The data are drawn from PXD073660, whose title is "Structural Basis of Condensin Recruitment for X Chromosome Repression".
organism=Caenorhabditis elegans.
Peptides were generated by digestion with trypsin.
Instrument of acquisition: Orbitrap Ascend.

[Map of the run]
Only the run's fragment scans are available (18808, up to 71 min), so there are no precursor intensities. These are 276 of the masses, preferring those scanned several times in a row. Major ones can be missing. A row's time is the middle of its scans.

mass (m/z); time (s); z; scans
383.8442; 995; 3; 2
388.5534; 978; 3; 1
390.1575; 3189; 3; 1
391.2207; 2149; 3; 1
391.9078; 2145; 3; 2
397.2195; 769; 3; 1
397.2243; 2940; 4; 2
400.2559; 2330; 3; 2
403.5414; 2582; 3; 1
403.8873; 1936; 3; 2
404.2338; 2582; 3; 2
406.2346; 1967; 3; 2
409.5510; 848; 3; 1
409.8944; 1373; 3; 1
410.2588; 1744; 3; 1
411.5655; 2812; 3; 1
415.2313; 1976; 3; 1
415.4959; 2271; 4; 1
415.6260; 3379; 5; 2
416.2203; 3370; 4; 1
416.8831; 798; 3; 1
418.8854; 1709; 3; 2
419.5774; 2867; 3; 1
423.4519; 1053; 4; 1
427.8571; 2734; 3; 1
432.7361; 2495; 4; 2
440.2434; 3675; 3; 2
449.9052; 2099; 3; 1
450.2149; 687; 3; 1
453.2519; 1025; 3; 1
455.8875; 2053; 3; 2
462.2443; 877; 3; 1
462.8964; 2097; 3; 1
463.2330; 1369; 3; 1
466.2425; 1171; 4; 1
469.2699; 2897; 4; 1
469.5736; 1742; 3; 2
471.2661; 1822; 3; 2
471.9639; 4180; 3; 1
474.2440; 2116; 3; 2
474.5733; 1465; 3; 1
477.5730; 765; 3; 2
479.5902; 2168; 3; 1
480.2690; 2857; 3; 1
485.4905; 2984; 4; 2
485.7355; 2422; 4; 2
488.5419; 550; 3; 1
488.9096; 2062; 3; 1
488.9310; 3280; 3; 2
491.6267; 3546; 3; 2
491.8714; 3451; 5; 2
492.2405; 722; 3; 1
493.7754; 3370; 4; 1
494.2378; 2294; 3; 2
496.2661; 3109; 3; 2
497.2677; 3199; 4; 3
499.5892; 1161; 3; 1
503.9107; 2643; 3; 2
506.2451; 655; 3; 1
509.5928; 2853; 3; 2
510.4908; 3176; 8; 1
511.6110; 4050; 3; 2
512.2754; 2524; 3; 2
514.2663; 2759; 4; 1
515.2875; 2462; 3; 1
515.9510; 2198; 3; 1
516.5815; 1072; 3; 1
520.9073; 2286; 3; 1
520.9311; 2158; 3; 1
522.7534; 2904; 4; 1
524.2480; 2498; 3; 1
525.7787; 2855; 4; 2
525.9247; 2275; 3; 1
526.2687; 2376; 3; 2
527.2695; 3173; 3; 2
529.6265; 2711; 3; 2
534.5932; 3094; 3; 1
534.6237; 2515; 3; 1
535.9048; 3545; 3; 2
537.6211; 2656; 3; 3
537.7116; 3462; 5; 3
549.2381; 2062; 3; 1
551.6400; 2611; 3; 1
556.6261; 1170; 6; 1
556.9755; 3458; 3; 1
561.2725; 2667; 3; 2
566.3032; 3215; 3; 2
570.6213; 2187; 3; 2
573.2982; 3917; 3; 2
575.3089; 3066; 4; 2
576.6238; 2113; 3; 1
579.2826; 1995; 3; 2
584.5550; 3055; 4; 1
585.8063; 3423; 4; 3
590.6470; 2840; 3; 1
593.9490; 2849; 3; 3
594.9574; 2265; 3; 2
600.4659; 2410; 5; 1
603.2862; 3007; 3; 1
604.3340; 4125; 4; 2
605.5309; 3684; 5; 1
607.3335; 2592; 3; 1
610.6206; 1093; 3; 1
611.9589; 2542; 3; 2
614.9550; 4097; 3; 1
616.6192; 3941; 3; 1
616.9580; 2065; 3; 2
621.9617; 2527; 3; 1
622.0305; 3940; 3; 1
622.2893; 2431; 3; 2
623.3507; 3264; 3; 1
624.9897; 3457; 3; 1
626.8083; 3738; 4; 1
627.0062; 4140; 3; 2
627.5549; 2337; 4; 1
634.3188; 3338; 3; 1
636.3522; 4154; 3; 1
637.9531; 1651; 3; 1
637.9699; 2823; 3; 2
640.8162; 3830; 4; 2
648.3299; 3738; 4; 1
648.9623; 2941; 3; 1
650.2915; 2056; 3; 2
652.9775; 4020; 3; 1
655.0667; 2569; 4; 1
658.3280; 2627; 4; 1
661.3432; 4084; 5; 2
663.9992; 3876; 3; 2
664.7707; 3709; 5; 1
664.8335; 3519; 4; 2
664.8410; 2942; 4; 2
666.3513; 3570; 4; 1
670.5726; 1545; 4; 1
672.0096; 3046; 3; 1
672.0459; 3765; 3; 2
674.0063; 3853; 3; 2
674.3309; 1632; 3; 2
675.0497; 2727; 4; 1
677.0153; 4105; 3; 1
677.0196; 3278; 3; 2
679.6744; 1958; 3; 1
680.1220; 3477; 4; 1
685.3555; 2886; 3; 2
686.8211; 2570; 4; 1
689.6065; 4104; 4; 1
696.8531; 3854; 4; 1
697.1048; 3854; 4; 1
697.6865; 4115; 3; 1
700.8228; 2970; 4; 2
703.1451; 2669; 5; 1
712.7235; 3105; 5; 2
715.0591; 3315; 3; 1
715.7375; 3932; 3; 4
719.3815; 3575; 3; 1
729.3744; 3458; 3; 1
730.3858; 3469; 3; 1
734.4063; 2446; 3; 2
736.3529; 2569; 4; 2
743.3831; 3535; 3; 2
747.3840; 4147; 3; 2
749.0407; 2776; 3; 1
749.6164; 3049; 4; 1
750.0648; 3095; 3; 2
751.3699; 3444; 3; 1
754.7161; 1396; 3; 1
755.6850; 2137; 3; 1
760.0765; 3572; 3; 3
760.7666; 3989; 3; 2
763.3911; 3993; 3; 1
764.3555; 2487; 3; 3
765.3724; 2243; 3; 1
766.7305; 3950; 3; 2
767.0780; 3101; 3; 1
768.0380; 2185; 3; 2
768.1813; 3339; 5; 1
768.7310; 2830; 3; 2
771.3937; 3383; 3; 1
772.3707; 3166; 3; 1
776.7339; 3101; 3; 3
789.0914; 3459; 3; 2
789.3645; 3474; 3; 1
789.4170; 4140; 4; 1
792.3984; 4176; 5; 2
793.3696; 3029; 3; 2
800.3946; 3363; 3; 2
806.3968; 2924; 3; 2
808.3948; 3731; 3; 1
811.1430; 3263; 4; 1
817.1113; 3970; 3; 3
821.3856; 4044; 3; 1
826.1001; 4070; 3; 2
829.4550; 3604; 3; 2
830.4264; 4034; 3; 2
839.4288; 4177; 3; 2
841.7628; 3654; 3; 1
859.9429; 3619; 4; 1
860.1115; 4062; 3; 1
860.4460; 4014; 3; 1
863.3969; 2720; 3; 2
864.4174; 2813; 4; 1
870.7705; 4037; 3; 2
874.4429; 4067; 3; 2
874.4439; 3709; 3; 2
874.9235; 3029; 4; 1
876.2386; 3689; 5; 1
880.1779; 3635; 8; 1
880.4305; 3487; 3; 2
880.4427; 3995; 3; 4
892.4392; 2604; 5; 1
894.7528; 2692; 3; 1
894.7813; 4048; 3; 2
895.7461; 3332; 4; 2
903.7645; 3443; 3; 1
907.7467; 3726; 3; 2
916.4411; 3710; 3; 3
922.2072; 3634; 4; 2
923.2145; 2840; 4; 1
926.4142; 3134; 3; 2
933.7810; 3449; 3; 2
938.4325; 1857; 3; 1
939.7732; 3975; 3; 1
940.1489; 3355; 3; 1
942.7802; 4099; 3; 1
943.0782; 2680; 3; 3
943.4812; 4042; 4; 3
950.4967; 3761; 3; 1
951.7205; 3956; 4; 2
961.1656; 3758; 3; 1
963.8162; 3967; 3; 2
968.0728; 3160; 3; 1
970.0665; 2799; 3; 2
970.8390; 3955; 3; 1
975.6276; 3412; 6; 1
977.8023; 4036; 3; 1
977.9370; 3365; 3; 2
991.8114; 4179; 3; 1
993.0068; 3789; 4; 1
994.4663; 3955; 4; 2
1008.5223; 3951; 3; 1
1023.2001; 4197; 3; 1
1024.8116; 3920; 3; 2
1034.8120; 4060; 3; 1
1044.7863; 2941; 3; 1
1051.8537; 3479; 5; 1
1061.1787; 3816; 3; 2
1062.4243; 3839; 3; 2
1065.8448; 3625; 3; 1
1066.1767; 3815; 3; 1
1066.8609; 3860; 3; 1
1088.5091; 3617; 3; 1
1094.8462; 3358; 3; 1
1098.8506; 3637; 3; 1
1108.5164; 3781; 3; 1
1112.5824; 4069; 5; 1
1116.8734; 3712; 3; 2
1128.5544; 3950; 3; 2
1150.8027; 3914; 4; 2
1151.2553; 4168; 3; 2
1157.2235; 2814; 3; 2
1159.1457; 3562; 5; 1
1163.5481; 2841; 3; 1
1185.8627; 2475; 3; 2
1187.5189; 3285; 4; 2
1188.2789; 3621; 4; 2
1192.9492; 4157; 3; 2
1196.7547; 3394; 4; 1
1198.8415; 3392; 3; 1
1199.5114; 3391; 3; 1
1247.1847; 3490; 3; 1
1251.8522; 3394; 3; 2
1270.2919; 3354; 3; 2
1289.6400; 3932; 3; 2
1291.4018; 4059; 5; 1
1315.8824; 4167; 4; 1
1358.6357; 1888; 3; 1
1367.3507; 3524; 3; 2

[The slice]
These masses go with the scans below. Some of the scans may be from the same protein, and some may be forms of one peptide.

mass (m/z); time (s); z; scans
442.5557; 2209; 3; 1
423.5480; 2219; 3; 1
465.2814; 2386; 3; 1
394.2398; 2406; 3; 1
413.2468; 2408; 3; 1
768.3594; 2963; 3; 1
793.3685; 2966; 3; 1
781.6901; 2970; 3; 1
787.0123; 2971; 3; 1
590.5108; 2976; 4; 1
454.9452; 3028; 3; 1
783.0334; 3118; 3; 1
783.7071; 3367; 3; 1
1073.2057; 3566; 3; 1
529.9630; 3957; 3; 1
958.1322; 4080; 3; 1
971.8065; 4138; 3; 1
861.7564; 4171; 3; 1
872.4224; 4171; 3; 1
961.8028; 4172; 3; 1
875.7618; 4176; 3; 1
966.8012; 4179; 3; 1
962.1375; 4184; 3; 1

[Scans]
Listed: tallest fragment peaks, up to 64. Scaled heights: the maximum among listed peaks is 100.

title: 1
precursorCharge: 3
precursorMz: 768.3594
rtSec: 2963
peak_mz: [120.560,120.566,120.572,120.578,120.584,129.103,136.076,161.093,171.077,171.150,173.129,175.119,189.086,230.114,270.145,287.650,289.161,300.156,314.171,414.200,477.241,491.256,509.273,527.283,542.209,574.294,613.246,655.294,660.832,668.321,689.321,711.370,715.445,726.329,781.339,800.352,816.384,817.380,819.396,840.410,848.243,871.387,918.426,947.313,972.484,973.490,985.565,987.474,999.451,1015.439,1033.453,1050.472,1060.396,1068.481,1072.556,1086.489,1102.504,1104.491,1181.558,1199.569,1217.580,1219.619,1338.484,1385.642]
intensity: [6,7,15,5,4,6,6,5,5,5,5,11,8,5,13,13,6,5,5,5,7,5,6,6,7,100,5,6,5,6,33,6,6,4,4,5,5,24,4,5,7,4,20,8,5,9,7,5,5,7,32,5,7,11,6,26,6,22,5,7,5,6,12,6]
First choice: STVGS[Dehydrated]ILDDSELADTQDPSTNR
Assignment confidence: low
Close rivals: ST[Dehydrated]VGSILDDSELADTQDPSTNR [very low]; STVGSILDDS[Dehydrated]ELADTQDPSTNR [very low]
Source protein: Condensin complex subunit capg-1 (capg-1, G5EFJ4), if the peptide is right
Assigned peaks under the best match: 161.09 a(2), 171.08 b(2)-H2O, 175.12 y(1), 189.09 b(2), 230.11 int. TQ, 270.15 b(3)-H2O, 287.65 y(5)^2, 289.16 y(2), 300.16 int. LAD, 314.17 int. ELA, 414.20 b(5), 477.24 y(4), 509.27 b(6)-H2O, 527.28 b(6), 574.29 y(5), 689.32 y(6), 800.35 y(7)-NH3, 817.38 y(7), 918.43 y(8), 999.45 y(19)-H2O^2, 1015.44 y(9)-H2O, 1033.45 y(9), 1068.48 b(11)-H2O, 1086.49 b(11), 1104.49 y(10), 1181.56 b(12)-H2O, 1199.57 b(12), 1217.58 y(11), 1385.64 b(14)

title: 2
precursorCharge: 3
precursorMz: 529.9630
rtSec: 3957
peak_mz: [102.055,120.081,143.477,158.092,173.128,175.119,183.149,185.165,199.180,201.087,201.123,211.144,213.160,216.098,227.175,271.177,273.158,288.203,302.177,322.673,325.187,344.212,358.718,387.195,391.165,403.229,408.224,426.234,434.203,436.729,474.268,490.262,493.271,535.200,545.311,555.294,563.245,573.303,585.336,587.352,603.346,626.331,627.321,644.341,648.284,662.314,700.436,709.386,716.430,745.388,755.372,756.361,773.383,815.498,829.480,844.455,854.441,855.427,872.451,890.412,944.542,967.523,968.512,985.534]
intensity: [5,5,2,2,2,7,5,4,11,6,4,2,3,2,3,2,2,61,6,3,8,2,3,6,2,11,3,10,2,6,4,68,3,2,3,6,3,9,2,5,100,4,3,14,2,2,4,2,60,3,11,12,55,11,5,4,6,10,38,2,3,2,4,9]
First choice: PINTFAEVLISDLR
Assignment confidence: very high
Close rivals: none found
Source protein: Condensin complex subunit capg-1 (capg-1, G5EFJ4)
Assigned peaks: 102.06 Imm-E, 120.08 Imm-F, 158.09 y(1)-NH3, 173.13 int. IS-CO, 175.12 y(1), 183.15 a(2), 185.17 int. VL-CO, 199.18 int. LI-CO, 201.09 int. AE, 201.12 int. IS, 211.14 b(2), 213.16 int. VL, 216.10 int. NT, 227.18 int. LI, 271.18 y(2)-NH3, 288.20 y(2), 302.18 y(5)^2, 325.19 b(3), 358.72 y(6)^2, 403.23 y(3), 408.22 b(4)-H2O, 426.23 b(4), 434.20 int. NTFA, 490.26 y(4), 545.31 a(5), 555.29 b(5)-H2O, 573.30 b(5), 585.34 y(5)-H2O, 603.35 y(5), 626.33 b(6)-H2O, 644.34 b(6), 716.43 y(6), 745.39 a(7), 755.37 b(7)-H2O, 756.36 b(7)-NH3, 773.38 b(7), 815.50 y(7), 844.46 a(8), 854.44 b(8)-H2O, 855.43 b(8)-NH3, 872.45 b(8), 944.54 y(8), 967.52 b(9)-H2O, 968.51 b(9)-NH3, 985.53 b(9)

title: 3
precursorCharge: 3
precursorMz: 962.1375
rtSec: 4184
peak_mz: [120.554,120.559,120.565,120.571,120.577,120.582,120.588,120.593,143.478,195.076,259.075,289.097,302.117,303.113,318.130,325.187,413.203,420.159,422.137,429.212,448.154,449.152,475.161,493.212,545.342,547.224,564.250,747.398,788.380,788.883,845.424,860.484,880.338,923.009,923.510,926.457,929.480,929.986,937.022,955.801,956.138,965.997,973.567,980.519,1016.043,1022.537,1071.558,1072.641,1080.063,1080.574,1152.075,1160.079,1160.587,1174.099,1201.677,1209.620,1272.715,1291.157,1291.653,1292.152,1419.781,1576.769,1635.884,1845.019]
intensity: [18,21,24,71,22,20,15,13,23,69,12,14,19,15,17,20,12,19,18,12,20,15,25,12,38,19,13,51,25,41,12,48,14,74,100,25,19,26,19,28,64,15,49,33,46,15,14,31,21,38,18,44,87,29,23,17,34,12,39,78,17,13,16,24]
First choice: none found

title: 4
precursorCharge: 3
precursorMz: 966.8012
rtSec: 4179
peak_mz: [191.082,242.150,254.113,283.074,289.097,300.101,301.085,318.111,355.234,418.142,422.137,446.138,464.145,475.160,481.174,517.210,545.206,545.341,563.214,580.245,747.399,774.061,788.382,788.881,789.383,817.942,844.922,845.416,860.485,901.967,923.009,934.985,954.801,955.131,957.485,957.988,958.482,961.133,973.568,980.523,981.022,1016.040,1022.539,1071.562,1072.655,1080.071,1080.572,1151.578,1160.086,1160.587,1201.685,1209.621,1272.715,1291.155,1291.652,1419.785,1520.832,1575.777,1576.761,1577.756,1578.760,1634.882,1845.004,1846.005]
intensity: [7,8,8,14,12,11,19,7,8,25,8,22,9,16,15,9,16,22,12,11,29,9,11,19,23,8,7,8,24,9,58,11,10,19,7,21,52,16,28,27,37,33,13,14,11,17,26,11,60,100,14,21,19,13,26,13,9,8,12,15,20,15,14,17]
First choice: [Acetyl]-QM[Oxidation]YVC[Carbamidomethyl]QADPINTFAEVLISDLREK
Assignment confidence: moderate
Close rivals: none found
Source protein: Condensin complex subunit capg-1 (capg-1, G5EFJ4), if the peptide is right
Assigned peaks: 254.11 b(2)-CH4SO, 289.10 int. C[Carbamidomethyl]Q, 300.10 b(2)-H2O, 301.09 b(2)-NH3, 318.11 b(2), 464.15 b(3)-NH3, 475.16 int. C[Carbamidomethyl]QAD, 481.17 b(3), 545.34 y(4), 563.21 b(4)-NH3, 580.25 b(4), 747.40 y(6), 817.94 y(14)^2, 860.49 y(7), 923.01 y(16)^2, 961.13 parent-NH3^3, 973.57 y(8), 980.52 y(17)^2, 981.02 y(17)^2 M+1, 1016.04 y(18)^2, 1071.56 y(19)-NH3^2, 1080.07 y(19)^2, 1080.57 y(19)^2 M+1, 1151.58 y(20)-NH3^2, 1160.09 y(20)^2, 1160.59 y(20)^2 M+1, 1201.69 y(10), 1209.62 y(21)^2, 1272.72 y(11), 1291.16 y(22)^2, 1291.65 y(22)^2 M+1, 1419.79 y(12), 1520.83 y(13), 1634.88 y(14), 1845.00 y(16), 1846.01 y(16) M+1

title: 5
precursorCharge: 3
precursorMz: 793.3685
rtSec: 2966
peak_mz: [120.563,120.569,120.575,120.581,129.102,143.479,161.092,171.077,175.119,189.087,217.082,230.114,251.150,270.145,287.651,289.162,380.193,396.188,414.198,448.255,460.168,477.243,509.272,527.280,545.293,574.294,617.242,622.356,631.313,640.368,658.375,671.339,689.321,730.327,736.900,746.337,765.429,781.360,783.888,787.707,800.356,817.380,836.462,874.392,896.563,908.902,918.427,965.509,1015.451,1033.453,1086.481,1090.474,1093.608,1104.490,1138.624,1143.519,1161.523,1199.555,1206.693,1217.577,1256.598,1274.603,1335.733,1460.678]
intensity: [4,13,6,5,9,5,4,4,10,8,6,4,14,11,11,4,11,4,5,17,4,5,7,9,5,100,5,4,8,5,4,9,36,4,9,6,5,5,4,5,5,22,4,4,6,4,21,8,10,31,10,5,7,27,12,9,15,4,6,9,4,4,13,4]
First choice: STVGSILD[Carbamidomethyl]DSELADTQDPSTNR
Assignment confidence: very low
Close rivals: STVGSILDD[Carbamidomethyl]SELADTQDPSTNR [very low]; STVGSILDDSE[Carbamidomethyl]LADTQDPSTNR [very low]
Source protein: Condensin complex subunit capg-1 (capg-1, G5EFJ4), if the peptide is right
Assigned peaks under the best match: 161.09 a(2), 171.08 b(2)-H2O, 175.12 y(1), 189.09 b(2), 217.08 int. SE, 230.11 int. TQ, 270.15 b(3)-H2O, 287.65 y(5)^2, 289.16 y(2), 414.20 b(5)-H2O, 460.17 int. DTQD, 477.24 y(4), 527.28 b(6)-H2O, 545.29 b(6), 574.29 y(5), 640.37 b(7)-H2O, 658.38 b(7), 689.32 y(6), 800.36 y(7)-NH3, 817.38 y(7), 908.90 y(16)-NH3^2, 918.43 y(8), 1015.45 y(9)-H2O, 1033.45 y(9), 1086.48 y(10)-H2O, 1104.49 y(10), 1143.52 b(11)-H2O, 1161.52 b(11), 1199.56 y(11)-H2O, 1217.58 y(11), 1256.60 b(12)-H2O, 1274.60 b(12), 1460.68 b(14)

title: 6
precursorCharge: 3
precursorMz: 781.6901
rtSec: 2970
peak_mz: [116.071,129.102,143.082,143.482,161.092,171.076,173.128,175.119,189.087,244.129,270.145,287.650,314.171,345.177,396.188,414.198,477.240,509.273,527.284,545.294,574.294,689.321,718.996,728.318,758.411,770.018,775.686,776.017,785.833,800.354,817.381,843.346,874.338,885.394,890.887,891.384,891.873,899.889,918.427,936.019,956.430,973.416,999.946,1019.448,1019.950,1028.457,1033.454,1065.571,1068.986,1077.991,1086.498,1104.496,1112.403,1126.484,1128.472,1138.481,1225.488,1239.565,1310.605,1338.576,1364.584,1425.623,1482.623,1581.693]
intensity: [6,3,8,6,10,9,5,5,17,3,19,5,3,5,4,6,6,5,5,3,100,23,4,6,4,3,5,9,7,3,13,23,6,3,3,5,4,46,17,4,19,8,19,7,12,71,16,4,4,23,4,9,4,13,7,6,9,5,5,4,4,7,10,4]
First choice: unassigned

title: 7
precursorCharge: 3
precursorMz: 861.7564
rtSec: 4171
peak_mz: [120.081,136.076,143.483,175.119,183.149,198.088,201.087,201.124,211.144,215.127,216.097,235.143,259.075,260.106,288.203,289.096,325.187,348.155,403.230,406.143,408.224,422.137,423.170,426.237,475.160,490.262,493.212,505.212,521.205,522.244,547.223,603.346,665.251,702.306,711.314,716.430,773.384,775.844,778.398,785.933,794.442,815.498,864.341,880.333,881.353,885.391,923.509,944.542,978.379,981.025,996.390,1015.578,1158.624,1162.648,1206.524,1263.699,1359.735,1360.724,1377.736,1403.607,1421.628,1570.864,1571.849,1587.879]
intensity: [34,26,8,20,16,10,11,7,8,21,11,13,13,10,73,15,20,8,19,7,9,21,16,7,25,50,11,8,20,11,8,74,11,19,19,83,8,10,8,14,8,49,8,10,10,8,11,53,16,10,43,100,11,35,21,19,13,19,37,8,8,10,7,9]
Compared with scan 2, this peptide measures about 995.38 Da heavier. Recurring here: scan 2's y(1), y(2), y(3), y(4), y(5), y(6), y(7) and y(8). Shifted by that mass: that scan's b(2) to 1206.52 (b(10) here), b(4) to 1421.63 (b(12) here).
First choice: QMYVC[Carbamidomethyl]QADPINTFAEVLISDLR
Assignment confidence: very high
Close rivals: none found
Source protein: Condensin complex subunit capg-1 (capg-1, G5EFJ4)
Assigned peaks: 120.08 Imm-F, 136.08 Imm-Y, 175.12 y(1), 183.15 int. PI-CO, 198.09 int. NT-H2O, 201.09 int. AE, 201.12 int. IS, 211.14 int. PI, 216.10 int. NT, 260.11 b(2), 288.20 y(2), 289.10 int. C[Carbamidomethyl]Q, 325.19 int. PIN, 348.16 int. FAE, 403.23 y(3), 406.14 b(3)-NH3, 423.17 b(3), 426.24 int. PINT, 475.16 int. C[Carbamidomethyl]QAD, 490.26 y(4), 505.21 b(4)-NH3, 603.35 y(5), 716.43 y(6), 785.93 y(14)-NH3^2, 794.44 y(14)^2, 815.50 y(7), 864.34 b(7)-NH3, 944.54 y(8), 978.38 b(8)-H2O, 996.39 b(8), 1015.58 y(9), 1162.65 y(10), 1206.52 b(10), 1263.70 y(11), 1359.74 y(12)-H2O, 1377.74 y(12), 1403.61 b(12)-H2O, 1421.63 b(12), 1587.88 y(14)

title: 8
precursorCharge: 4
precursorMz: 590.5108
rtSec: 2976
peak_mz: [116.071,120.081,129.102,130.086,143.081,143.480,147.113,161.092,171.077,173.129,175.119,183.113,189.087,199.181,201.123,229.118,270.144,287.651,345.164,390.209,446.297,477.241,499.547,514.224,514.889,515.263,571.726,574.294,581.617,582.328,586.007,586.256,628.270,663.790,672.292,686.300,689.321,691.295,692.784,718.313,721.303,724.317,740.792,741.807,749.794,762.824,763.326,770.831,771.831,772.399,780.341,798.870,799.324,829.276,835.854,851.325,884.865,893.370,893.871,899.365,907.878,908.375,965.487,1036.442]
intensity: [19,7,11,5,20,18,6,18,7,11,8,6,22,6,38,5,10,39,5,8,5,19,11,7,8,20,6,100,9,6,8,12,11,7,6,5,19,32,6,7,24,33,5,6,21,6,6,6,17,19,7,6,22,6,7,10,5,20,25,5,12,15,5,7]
First choice: none found

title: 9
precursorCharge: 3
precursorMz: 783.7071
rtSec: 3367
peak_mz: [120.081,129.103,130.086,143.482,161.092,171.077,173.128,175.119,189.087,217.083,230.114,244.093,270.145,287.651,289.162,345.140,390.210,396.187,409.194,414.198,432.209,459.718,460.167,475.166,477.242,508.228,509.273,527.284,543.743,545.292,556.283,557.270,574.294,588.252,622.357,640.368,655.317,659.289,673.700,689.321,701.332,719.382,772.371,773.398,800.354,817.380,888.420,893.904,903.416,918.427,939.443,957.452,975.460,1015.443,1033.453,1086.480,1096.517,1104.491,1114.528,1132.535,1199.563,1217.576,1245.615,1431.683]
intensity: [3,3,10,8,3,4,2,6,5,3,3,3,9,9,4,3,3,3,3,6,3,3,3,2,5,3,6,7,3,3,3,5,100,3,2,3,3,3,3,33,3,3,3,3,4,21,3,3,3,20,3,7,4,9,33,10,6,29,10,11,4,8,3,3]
First choice: [Dimethyl]-STVGSILDDSELADTQDPSTNR
Assignment confidence: high
Close rivals: none found
Source protein: Condensin complex subunit capg-1 (capg-1, G5EFJ4)
Assigned peaks: 161.09 int. ST-CO, 171.08 int. ST-H2O, 175.12 y(1), 189.09 int. ST, 217.08 int. SE, 230.11 int. TQ, 244.09 int. QD, 287.65 y(5)^2, 289.16 y(2), 345.14 int. DTQ, 390.21 y(3), 409.19 y(7)^2, 459.72 y(8)^2, 460.17 int. DTQD, 477.24 y(4), 508.23 y(9)-H2O^2, 543.74 y(10)-H2O^2, 556.28 y(5)-H2O, 557.27 y(5)-NH3, 574.29 y(5), 689.32 y(6), 800.35 y(7)-NH3, 817.38 y(7), 918.43 y(8), 1015.44 y(9)-H2O, 1033.45 y(9), 1086.48 y(10)-H2O, 1104.49 y(10), 1114.53 b(11)-H2O, 1132.54 b(11), 1199.56 y(11)-H2O, 1217.58 y(11), 1245.62 b(12), 1431.68 b(14)

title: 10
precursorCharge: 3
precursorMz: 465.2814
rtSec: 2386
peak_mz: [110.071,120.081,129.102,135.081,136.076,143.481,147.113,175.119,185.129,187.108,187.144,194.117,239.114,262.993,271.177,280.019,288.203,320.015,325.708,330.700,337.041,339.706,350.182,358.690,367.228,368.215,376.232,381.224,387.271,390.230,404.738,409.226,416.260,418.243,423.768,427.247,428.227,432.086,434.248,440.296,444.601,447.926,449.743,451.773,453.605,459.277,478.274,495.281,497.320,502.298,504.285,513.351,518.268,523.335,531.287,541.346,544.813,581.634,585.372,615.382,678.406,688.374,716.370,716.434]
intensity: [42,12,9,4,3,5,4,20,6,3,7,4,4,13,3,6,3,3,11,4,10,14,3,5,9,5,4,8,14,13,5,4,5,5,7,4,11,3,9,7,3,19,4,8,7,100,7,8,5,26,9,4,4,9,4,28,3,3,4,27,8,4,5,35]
First choice: [Carbamidomethyl]-RLITHTLDVIR
Assignment confidence: moderate
Close rivals: none found
Source protein: Condensin complex subunit capg-1 (capg-1, G5EFJ4), if the peptide is right
Assigned peaks: 110.07 Imm-H, 175.12 y(1), 239.11 int. TH, 271.18 b(4)^2, 288.20 y(2), 330.70 b(5)-H2O^2, 339.71 b(5)^2, 381.22 b(6)-H2O^2, 387.27 y(3), 390.23 b(6)^2, 418.24 y(7)-H2O^2, 427.25 y(7)^2, 440.30 b(3), 459.28 parent-H2O^3, 495.28 b(8)-H2O^2, 502.30 y(4), 504.29 b(8)^2, 513.35 a(4), 523.34 b(4)-H2O, 541.35 b(4), 544.81 b(9)-H2O^2, 615.38 y(5), 678.41 b(5), 716.43 y(6)

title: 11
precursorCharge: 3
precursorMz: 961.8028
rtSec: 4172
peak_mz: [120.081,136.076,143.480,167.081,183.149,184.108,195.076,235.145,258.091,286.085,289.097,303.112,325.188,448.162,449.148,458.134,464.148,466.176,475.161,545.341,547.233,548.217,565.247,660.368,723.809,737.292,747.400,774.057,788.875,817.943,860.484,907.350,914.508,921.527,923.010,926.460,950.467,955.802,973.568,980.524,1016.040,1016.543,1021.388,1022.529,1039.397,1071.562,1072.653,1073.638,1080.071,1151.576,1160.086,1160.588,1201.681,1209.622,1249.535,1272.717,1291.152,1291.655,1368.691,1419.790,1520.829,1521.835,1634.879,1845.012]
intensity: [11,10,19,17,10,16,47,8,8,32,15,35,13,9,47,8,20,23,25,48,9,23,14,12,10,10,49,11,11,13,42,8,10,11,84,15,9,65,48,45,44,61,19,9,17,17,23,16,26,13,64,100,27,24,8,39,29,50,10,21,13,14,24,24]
First choice: unidentified

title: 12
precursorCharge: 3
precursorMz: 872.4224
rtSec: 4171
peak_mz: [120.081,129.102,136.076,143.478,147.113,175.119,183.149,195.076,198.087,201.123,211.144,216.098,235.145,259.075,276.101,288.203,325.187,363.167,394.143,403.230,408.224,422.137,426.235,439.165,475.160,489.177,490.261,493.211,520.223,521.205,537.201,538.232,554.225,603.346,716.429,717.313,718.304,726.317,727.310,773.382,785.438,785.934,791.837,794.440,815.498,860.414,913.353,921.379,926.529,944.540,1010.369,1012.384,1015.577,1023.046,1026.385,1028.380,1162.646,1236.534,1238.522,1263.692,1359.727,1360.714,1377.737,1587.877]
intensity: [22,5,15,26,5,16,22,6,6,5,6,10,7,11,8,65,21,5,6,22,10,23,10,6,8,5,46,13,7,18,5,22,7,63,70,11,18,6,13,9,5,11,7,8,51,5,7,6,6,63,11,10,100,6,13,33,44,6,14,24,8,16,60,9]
Against scan 7, the neutral mass is about 32.00 Da heavier. Shared peaks include scan 7's y(7), y(8), y(9), y(10), y(11), y(12), y(14) and y(14)^2. Moved by the same mass: scan 7's b(8) to 1028.38, b(10) to 1238.52.
First choice: QM[Dioxidation]YVC[Carbamidomethyl]QADPINTFAEVLISDLR
Assignment confidence: high
Close rivals: none found
Source protein: Condensin complex subunit capg-1 (capg-1, G5EFJ4)
Assigned peaks: 120.08 Imm-F, 136.08 Imm-Y, 175.12 y(1), 183.15 int. PI-CO, 198.09 int. NT-H2O, 201.12 int. IS, 211.14 int. PI, 216.10 int. NT, 288.20 y(2), 325.19 int. PIN, 363.17 int. NTF, 403.23 y(3), 426.24 int. PINT, 475.16 int. C[Carbamidomethyl]QAD, 490.26 y(4), 537.20 b(4)-NH3, 554.23 b(4), 603.35 y(5), 716.43 y(6), 785.44 y(14)-H2O^2, 785.93 y(14)-NH3^2, 794.44 y(14)^2, 815.50 y(7), 913.35 b(7), 926.53 y(8)-H2O, 944.54 y(8), 1010.37 b(8)-H2O, 1015.58 y(9), 1028.38 b(8), 1162.65 y(10), 1238.52 b(10), 1263.69 y(11), 1359.73 y(12)-H2O, 1360.71 y(12)-NH3, 1377.74 y(12), 1587.88 y(14)

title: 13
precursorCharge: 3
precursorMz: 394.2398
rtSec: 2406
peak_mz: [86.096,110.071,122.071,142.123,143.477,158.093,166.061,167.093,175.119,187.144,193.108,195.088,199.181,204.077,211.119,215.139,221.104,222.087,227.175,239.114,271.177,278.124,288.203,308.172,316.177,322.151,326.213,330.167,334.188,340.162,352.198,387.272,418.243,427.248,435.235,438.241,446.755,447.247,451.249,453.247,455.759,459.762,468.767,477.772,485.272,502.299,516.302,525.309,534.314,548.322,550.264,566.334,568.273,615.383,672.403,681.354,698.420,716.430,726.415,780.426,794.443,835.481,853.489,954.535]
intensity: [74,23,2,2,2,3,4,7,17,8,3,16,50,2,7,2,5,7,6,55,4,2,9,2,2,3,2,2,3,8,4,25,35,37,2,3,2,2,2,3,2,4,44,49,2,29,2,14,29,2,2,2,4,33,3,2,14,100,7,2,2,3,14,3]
First choice: LITHTLDVIR
Assignment confidence: very high
Close rivals: none found
Source protein: Condensin complex subunit capg-1 (capg-1, G5EFJ4)
Assigned peaks: 86.10 Imm-L/I, 110.07 Imm-H, 158.09 y(1)-NH3, 175.12 y(1), 187.14 int. IT-CO, 199.18 a(2), 211.12 int. TH-CO, 215.14 int. IT, 221.10 int. TH-H2O, 227.18 b(2), 239.11 int. TH, 271.18 y(2)-NH3, 288.20 y(2), 322.15 int. THT-H2O, 330.17 int. TLD, 334.19 int. ITH-H2O, 340.16 int. THT, 352.20 int. ITH, 387.27 y(3), 418.24 y(7)-H2O^2, 427.25 y(7)^2, 453.25 int. ITHT, 468.77 y(8)-H2O^2, 477.77 y(8)^2, 485.27 y(4)-NH3, 502.30 y(4), 525.31 y(9)-H2O^2, 534.31 y(9)^2, 548.32 b(5)-H2O, 566.33 b(5), 615.38 y(5), 698.42 y(6)-H2O, 716.43 y(6), 794.44 b(7), 835.48 y(7)-H2O, 853.49 y(7), 954.54 y(8)

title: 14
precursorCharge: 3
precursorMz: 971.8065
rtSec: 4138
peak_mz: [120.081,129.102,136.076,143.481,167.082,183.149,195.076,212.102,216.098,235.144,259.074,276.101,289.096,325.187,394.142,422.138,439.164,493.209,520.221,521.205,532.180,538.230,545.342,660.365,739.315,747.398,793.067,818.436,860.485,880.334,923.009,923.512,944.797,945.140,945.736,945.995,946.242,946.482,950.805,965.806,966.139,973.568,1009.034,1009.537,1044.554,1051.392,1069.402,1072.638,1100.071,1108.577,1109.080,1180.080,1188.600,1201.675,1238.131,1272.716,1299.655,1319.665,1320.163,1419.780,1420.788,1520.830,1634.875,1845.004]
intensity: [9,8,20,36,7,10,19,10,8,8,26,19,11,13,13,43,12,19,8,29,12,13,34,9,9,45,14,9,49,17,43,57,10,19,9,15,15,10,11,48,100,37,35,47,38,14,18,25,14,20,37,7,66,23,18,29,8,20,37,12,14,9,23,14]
First choice: QM[Oxidation]YVC[Carbamidomethyl]QAD[Carbamidomethyl]PINTFAEVLISDLREK
Assignment confidence: high
Close rivals: none found
Source protein: Condensin complex subunit capg-1 (capg-1, G5EFJ4)
Assigned peaks: 120.08 Imm-F, 129.10 y(1)-H2O, 136.08 Imm-Y, 212.10 b(2)-CH4SO, 216.10 int. NT, 259.07 b(2)-NH3, 276.10 b(2), 289.10 int. C[Carbamidomethyl]Q, 325.19 int. PIN, 422.14 b(3)-NH3, 439.16 b(3), 520.22 b(4)-H2O, 521.21 b(4)-NH3, 532.18 int. C[Carbamidomethyl]QAD[Carbamidomethyl], 538.23 b(4), 545.34 y(4), 660.37 y(5), 747.40 y(6), 860.49 y(7), 880.33 b(7)-NH3, 923.01 y(16)^2, 923.51 y(16)^2 M+1, 965.81 parent-H2O^3, 966.14 parent-NH3^3, 973.57 y(8), 1009.03 y(17)^2, 1009.54 y(17)^2 M+1, 1044.55 y(18)^2, 1051.39 b(8)-H2O, 1069.40 b(8), 1072.64 y(9), 1100.07 y(19)-NH3^2, 1108.58 y(19)^2, 1109.08 y(19)^2 M+1, 1180.08 y(20)-NH3^2, 1188.60 y(20)^2, 1201.68 y(10), 1238.13 y(21)^2, 1272.72 y(11), 1319.67 y(22)^2, 1320.16 y(22)^2 M+1, 1419.78 y(12), 1420.79 y(12) M+1, 1520.83 y(13), 1634.88 y(14), 1845.00 y(16)

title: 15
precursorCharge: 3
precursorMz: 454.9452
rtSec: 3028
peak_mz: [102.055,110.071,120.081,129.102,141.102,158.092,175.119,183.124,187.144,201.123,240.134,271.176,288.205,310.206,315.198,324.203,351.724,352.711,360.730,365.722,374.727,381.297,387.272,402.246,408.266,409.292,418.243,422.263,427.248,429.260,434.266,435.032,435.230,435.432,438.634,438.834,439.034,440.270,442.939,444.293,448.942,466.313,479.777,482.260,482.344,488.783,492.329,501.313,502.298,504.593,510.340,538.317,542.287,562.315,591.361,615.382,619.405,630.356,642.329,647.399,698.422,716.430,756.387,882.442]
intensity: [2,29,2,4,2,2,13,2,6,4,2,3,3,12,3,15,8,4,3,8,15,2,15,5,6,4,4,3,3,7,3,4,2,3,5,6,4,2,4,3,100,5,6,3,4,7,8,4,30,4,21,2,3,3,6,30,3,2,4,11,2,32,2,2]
Relative to scan 13, this peptide measures about 182.12 Da heavier. Shared peaks include that scan's y(1), y(2), y(3), y(4), y(5), y(6) and y(7)^2. Shifted by that mass: that scan's b(2) to 409.29 (b(3) here).
First choice: [Delta:H(2)C(2)]-RLITHTLDVIR
Assignment confidence: high
Close rivals: none found
Source protein: Condensin complex subunit capg-1 (capg-1, G5EFJ4)
Assigned peaks: 110.07 Imm-H, 158.09 y(1)-NH3, 175.12 y(1), 183.12 b(1), 271.18 y(2)-NH3, 288.21 y(2), 315.20 b(5)-H2O^2, 324.20 b(5)^2, 365.72 b(6)-H2O^2, 374.73 b(6)^2, 381.30 a(3), 387.27 y(3), 409.29 b(3), 418.24 y(7)-H2O^2, 422.26 b(7)-H2O^2, 427.25 y(7)^2, 448.94 parent-H2O^3, 479.78 b(8)-H2O^2, 482.34 a(4), 488.78 b(8)^2, 492.33 b(4)-H2O, 502.30 y(4), 510.34 b(4), 538.32 b(9)^2, 615.38 y(5), 619.41 a(5), 647.40 b(5), 698.42 y(6)-H2O, 716.43 y(6)

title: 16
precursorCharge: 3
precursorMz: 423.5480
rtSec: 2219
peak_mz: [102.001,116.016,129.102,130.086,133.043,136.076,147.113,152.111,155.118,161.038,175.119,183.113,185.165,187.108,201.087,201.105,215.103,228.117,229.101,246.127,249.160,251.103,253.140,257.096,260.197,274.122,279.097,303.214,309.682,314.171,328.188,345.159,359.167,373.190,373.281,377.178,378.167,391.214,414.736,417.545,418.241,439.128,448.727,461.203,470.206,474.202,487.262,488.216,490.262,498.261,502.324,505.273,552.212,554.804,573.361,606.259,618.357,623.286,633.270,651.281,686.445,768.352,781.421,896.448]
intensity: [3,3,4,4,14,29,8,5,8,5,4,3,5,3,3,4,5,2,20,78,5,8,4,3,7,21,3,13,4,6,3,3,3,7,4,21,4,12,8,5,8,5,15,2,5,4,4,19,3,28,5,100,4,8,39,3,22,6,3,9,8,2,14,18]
First choice: C[Carbamidomethyl]LVDYISDRK
Assignment confidence: very high
Close rivals: none found
Source protein: Condensin complex subunit capg-1 (capg-1, G5EFJ4)
Assigned peaks: 129.10 y(1)-H2O, 130.09 y(1)-NH3, 133.04 a(1), 136.08 Imm-Y, 147.11 y(1), 152.11 y(2)^2, 187.11 int. VD-CO, 215.10 int. VD, 246.13 a(2), 251.10 int. DY-CO, 253.14 y(4)^2, 274.12 b(2), 279.10 int. DY, 303.21 y(2), 309.68 y(5)^2, 328.19 int. LVD, 359.17 int. SDR, 373.19 b(3), 378.17 int. VDY, 391.21 y(6)^2, 417.55 parent-H2O^3, 418.24 y(3), 448.73 y(7)^2, 470.21 b(4)-H2O, 487.26 y(4)-H2O, 488.22 b(4), 498.26 y(8)^2, 505.27 y(4), 554.80 y(9)^2, 618.36 y(5), 623.29 a(5), 633.27 b(5)-H2O, 651.28 b(5), 781.42 y(6), 896.45 y(7)

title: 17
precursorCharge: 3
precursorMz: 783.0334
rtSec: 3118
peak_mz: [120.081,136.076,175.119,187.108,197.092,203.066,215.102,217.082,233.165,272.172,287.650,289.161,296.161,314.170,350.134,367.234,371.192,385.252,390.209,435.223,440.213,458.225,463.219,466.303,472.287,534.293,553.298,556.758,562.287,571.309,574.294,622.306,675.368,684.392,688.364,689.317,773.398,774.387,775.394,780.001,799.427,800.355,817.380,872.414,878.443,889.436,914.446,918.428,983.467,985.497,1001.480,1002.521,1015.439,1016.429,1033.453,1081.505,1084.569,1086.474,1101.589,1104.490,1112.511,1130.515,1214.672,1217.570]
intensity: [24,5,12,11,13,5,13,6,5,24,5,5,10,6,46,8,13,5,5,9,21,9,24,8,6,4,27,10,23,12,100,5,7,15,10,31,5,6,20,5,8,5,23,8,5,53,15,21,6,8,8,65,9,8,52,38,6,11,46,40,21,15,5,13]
Against scan 9, this peptide measures about 2.02 Da lighter. Recurring here: that scan's y(5), y(5)^2, y(6), y(7), y(8), y(9), y(10) and y(11). Shifted by that mass: scan 9's b(11) to 1130.52.
First choice: [Delta:H(2)C(2)]-STVGSILDDSELADTQDPSTNR
Assignment confidence: moderate
Close rivals: none found
Source protein: Condensin complex subunit capg-1 (capg-1, G5EFJ4), if the peptide is right
Assigned peaks: 175.12 y(1), 187.11 a(2), 197.09 b(2)-H2O, 203.07 int. DS, 215.10 b(2), 217.08 int. SE, 287.65 y(5)^2, 289.16 y(2), 296.16 b(3)-H2O, 314.17 b(3), 371.19 b(4), 390.21 y(3), 440.21 b(5)-H2O, 458.23 b(5), 553.30 b(6)-H2O, 571.31 b(6), 574.29 y(5), 684.39 b(7), 689.32 y(6), 800.36 y(7)-NH3, 817.38 y(7), 914.45 b(9), 918.43 y(8), 983.47 b(10)-H2O, 1001.48 b(10), 1015.44 y(9)-H2O, 1016.43 y(9)-NH3, 1033.45 y(9), 1086.47 y(10)-H2O, 1104.49 y(10), 1112.51 b(11)-H2O, 1130.52 b(11), 1217.57 y(11)

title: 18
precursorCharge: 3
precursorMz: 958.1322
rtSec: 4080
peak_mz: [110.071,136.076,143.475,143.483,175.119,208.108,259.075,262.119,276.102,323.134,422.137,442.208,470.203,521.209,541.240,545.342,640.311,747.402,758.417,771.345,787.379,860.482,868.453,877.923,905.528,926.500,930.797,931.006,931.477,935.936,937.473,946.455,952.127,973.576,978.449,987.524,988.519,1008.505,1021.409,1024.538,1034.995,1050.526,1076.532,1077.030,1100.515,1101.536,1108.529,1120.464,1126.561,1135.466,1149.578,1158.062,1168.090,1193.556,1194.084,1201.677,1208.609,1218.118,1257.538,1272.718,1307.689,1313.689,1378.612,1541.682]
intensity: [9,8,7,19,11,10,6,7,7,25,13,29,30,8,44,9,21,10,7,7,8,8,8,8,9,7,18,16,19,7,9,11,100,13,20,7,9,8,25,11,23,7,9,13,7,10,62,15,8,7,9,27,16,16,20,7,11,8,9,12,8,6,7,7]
First choice: QM[Oxidation]YVC[Carbamidomethyl]QADP[Oxidation]INTFAEVLISDLREK
Assignment confidence: very low
Close rivals: none found
Source protein: Condensin complex subunit capg-1 (capg-1, G5EFJ4), if the peptide is right
Assigned peaks: 136.08 Imm-Y, 259.08 b(2)-NH3, 276.10 b(2), 422.14 b(3)-NH3, 521.21 b(4)-NH3, 545.34 y(4), 747.40 y(6), 860.48 y(7), 931.01 y(16)^2, 952.13 parent-H2O^3, 973.58 y(8), 988.52 y(17)^2, 1168.09 y(20)^2, 1201.68 y(10), 1208.61 y(21)-H2O^2, 1272.72 y(11)

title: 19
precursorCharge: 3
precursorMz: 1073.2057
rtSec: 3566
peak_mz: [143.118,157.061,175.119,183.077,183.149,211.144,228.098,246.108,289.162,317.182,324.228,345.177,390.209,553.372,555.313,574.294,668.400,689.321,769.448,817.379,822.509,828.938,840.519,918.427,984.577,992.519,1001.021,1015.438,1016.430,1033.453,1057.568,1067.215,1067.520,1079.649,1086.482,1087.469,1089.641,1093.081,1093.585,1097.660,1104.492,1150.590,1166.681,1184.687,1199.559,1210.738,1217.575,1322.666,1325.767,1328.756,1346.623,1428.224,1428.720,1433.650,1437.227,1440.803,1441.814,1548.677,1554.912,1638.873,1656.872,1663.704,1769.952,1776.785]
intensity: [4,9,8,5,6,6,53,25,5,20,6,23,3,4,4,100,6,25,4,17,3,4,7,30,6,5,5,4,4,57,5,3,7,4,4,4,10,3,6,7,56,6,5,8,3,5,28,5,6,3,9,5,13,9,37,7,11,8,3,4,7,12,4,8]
Against scan 9, this peptide measures about 868.50 Da heavier. The peaks in common include scan 9's y(3), y(5), y(6), y(7), y(8), y(9), y(10) and y(11).
First choice: SSAVPIITKSTVGSILDDSELADTQDPSTNR
Assignment confidence: very high
Close rivals: none found
Source protein: Condensin complex subunit capg-1 (capg-1, G5EFJ4)
Assigned peaks: 157.06 b(2)-H2O, 175.12 y(1), 183.15 int. PI-CO, 211.14 int. PI, 228.10 b(3)-H2O, 246.11 b(3), 289.16 y(2), 317.18 a(4), 324.23 int. PII, 345.18 b(4), 390.21 y(3), 553.37 int. PIITK, 555.31 b(6), 574.29 y(5), 668.40 b(7), 689.32 y(6), 769.45 b(8), 817.38 y(7), 918.43 y(8), 984.58 b(10), 1001.02 b(20)^2, 1015.44 y(9)-H2O, 1016.43 y(9)-NH3, 1033.45 y(9), 1057.57 b(21)^2, 1086.48 y(10)-H2O, 1087.47 y(10)-NH3, 1093.08 b(22)^2, 1093.59 b(22)^2 M+1, 1104.49 y(10), 1150.59 b(23)^2, 1166.68 b(12)-H2O, 1184.69 b(12), 1199.56 y(11)-H2O, 1217.58 y(11), 1322.67 b(26)^2, 1346.62 y(12), 1428.22 y(27)-H2O^2, 1428.72 y(27)-NH3^2, 1433.65 y(13), 1437.23 y(27)^2, 1441.81 b(15), 1548.68 y(14), 1554.91 b(16), 1663.70 y(15), 1776.79 y(16)

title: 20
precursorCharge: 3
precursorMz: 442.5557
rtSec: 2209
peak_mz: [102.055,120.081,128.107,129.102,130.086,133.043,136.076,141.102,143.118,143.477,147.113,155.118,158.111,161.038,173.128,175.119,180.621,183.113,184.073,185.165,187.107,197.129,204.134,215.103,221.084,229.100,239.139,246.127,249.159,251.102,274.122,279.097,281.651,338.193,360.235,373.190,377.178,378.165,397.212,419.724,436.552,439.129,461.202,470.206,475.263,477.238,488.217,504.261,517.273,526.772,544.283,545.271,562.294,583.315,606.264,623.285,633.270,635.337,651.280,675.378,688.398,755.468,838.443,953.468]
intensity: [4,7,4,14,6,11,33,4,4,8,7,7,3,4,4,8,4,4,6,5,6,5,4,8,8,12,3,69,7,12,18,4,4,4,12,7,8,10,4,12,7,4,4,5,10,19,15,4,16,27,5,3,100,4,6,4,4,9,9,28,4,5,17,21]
First choice: no confident match

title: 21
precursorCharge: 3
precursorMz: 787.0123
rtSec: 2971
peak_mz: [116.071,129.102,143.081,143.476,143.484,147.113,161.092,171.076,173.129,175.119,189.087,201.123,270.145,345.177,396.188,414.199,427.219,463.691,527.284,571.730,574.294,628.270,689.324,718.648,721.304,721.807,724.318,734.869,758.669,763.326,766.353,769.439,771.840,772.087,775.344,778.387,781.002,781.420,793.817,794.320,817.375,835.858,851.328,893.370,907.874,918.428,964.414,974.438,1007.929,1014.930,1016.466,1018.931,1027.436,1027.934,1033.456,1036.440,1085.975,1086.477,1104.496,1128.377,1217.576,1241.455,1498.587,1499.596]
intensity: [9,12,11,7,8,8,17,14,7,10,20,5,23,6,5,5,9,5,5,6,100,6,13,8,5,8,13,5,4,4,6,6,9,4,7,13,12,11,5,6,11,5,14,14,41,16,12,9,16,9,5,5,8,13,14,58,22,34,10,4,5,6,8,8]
First choice: none found

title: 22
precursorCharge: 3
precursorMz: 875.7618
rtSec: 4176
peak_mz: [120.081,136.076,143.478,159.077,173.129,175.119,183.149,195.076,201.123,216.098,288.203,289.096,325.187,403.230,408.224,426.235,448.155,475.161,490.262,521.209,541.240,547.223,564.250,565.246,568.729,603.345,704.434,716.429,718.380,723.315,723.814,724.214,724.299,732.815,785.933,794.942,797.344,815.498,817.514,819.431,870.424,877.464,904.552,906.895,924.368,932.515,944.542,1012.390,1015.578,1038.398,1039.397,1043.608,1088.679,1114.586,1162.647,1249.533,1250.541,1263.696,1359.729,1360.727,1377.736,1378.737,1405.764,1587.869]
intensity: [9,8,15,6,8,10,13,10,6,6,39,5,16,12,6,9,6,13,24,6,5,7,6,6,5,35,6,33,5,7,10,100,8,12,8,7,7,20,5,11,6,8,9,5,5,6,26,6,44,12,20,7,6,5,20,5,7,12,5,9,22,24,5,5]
Against scan 7, the neutral mass is about 42.02 Da heavier. The peaks in common include scan 7's y(6), y(7), y(8), y(9), y(10), y(11), y(12) and y(14). Shifted by that mass: that scan's b(8) to 1038.40.
First choice: [Delta:H(2)C(2)]-QM[Oxidation]YVC[Carbamidomethyl]QADPINTFAEVLISDLR
Assignment confidence: high
Close rivals: none found
Source protein: Condensin complex subunit capg-1 (capg-1, G5EFJ4)
Assigned peaks: 120.08 Imm-F, 136.08 Imm-Y, 173.13 int. IS-CO, 175.12 y(1), 201.12 int. IS, 216.10 int. NT, 288.20 y(2), 289.10 int. C[Carbamidomethyl]Q, 325.19 int. PIN, 403.23 y(3), 426.24 int. PINT, 448.16 b(3)-NH3, 475.16 int. C[Carbamidomethyl]QAD, 490.26 y(4), 547.22 b(4)-NH3, 564.25 b(4), 603.35 y(5), 716.43 y(6), 785.93 y(14)-NH3^2, 815.50 y(7), 944.54 y(8), 1015.58 y(9), 1038.40 b(8), 1162.65 y(10), 1263.70 y(11), 1359.73 y(12)-H2O, 1360.73 y(12)-H2O M+1, 1377.74 y(12), 1378.74 y(12) M+1, 1587.87 y(14)

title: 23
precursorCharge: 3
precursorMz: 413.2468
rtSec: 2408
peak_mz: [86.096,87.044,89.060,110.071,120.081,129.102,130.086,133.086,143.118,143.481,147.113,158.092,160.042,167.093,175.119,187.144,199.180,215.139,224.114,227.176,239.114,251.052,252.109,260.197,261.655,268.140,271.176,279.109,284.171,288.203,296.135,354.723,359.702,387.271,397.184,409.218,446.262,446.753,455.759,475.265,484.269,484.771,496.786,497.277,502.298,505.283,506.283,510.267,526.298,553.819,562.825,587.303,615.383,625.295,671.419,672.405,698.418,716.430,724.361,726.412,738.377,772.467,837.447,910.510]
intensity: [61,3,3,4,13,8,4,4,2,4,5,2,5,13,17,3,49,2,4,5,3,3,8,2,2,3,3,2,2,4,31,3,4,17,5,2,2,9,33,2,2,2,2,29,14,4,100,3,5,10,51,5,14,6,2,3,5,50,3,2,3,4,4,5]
Against scan 13, the neutral mass is about 57.02 Da heavier. The peaks in common include that scan's b(2), y(1), y(2), y(3), y(4), y(5) and y(6). Shifted by that mass, divided by the ion's charge: scan 13's y(7) to 910.51, y(7)^2 to 455.76, y(8)^2 to 506.28, y(9)^2 to 562.83.
First choice: LITH[Carbamidomethyl]TLDVIR
Assignment confidence: high
Close rivals: none found
Source protein: Condensin complex subunit capg-1 (capg-1, G5EFJ4)
Assigned peaks: 86.10 Imm-L/I, 110.07 Imm-H, 158.09 y(1)-NH3, 175.12 y(1), 187.14 int. IT-CO, 199.18 a(2), 215.14 int. IT, 227.18 b(2), 261.66 b(4)^2, 268.14 int. TH[Carbamidomethyl]-CO, 271.18 y(2)-NH3, 288.20 y(2), 296.14 int. TH[Carbamidomethyl], 387.27 y(3), 397.18 int. TH[Carbamidomethyl]T, 409.22 int. ITH[Carbamidomethyl], 446.75 y(7)-H2O^2, 455.76 y(7)^2, 497.28 y(8)-H2O^2, 502.30 y(4), 506.28 y(8)^2, 510.27 int. ITH[Carbamidomethyl]T, 553.82 y(9)-H2O^2, 562.83 y(9)^2, 615.38 y(5), 698.42 y(6)-H2O, 716.43 y(6), 910.51 y(7)

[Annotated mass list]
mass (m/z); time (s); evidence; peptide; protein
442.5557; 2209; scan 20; unknown; -
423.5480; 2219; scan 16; C[Carbamidomethyl]LVDYISDRK; capg-1
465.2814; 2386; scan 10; [Carbamidomethyl]-RLITHTLDVIR (uncertain); capg-1, if the peptide is right
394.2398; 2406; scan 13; LITHTLDVIR; capg-1
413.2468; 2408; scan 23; LITH[Carbamidomethyl]TLDVIR; capg-1
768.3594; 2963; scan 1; STVGS[Dehydrated]ILDDSELADTQDPSTNR (uncertain); capg-1, if the peptide is right
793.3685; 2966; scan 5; STVGSILD[Carbamidomethyl]DSELADTQDPSTNR (only a guess); capg-1, if the peptide is right
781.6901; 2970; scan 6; unknown; -
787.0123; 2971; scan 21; unknown; -
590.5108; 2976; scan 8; unknown; -
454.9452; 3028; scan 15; [Delta:H(2)C(2)]-RLITHTLDVIR; capg-1
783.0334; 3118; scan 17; [Delta:H(2)C(2)]-STVGSILDDSELADTQDPSTNR (uncertain); capg-1, if the peptide is right
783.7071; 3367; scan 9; [Dimethyl]-STVGSILDDSELADTQDPSTNR; capg-1
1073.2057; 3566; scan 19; SSAVPIITKSTVGSILDDSELADTQDPSTNR; capg-1
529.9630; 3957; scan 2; PINTFAEVLISDLR; capg-1
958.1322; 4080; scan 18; QM[Oxidation]YVC[Carbamidomethyl]QADP[Oxidation]INTFAEVLISDLREK (only a guess); capg-1, if the peptide is right
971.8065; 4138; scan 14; QM[Oxidation]YVC[Carbamidomethyl]QAD[Carbamidomethyl]PINTFAEVLISDLREK; capg-1
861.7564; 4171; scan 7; QMYVC[Carbamidomethyl]QADPINTFAEVLISDLR; capg-1
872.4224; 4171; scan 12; QM[Dioxidation]YVC[Carbamidomethyl]QADPINTFAEVLISDLR; capg-1
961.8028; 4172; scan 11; unknown; -
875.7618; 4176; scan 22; [Delta:H(2)C(2)]-QM[Oxidation]YVC[Carbamidomethyl]QADPINTFAEVLISDLR; capg-1
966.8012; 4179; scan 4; [Acetyl]-QM[Oxidation]YVC[Carbamidomethyl]QADPINTFAEVLISDLREK (uncertain); capg-1, if the peptide is right
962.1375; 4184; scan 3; unknown; -

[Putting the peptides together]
- Scans 2, 7, 9, 12, 13, 14, 15, 16, 19, 22 and 23: 8 peptides of Condensin complex subunit capg-1 (capg-1, G5EFJ4). These scans cover residues 433-467, 470-500 and 508-517 of its 1153 residues. Scans 1, 4, 5, 10, 17 and 18 may belong here too.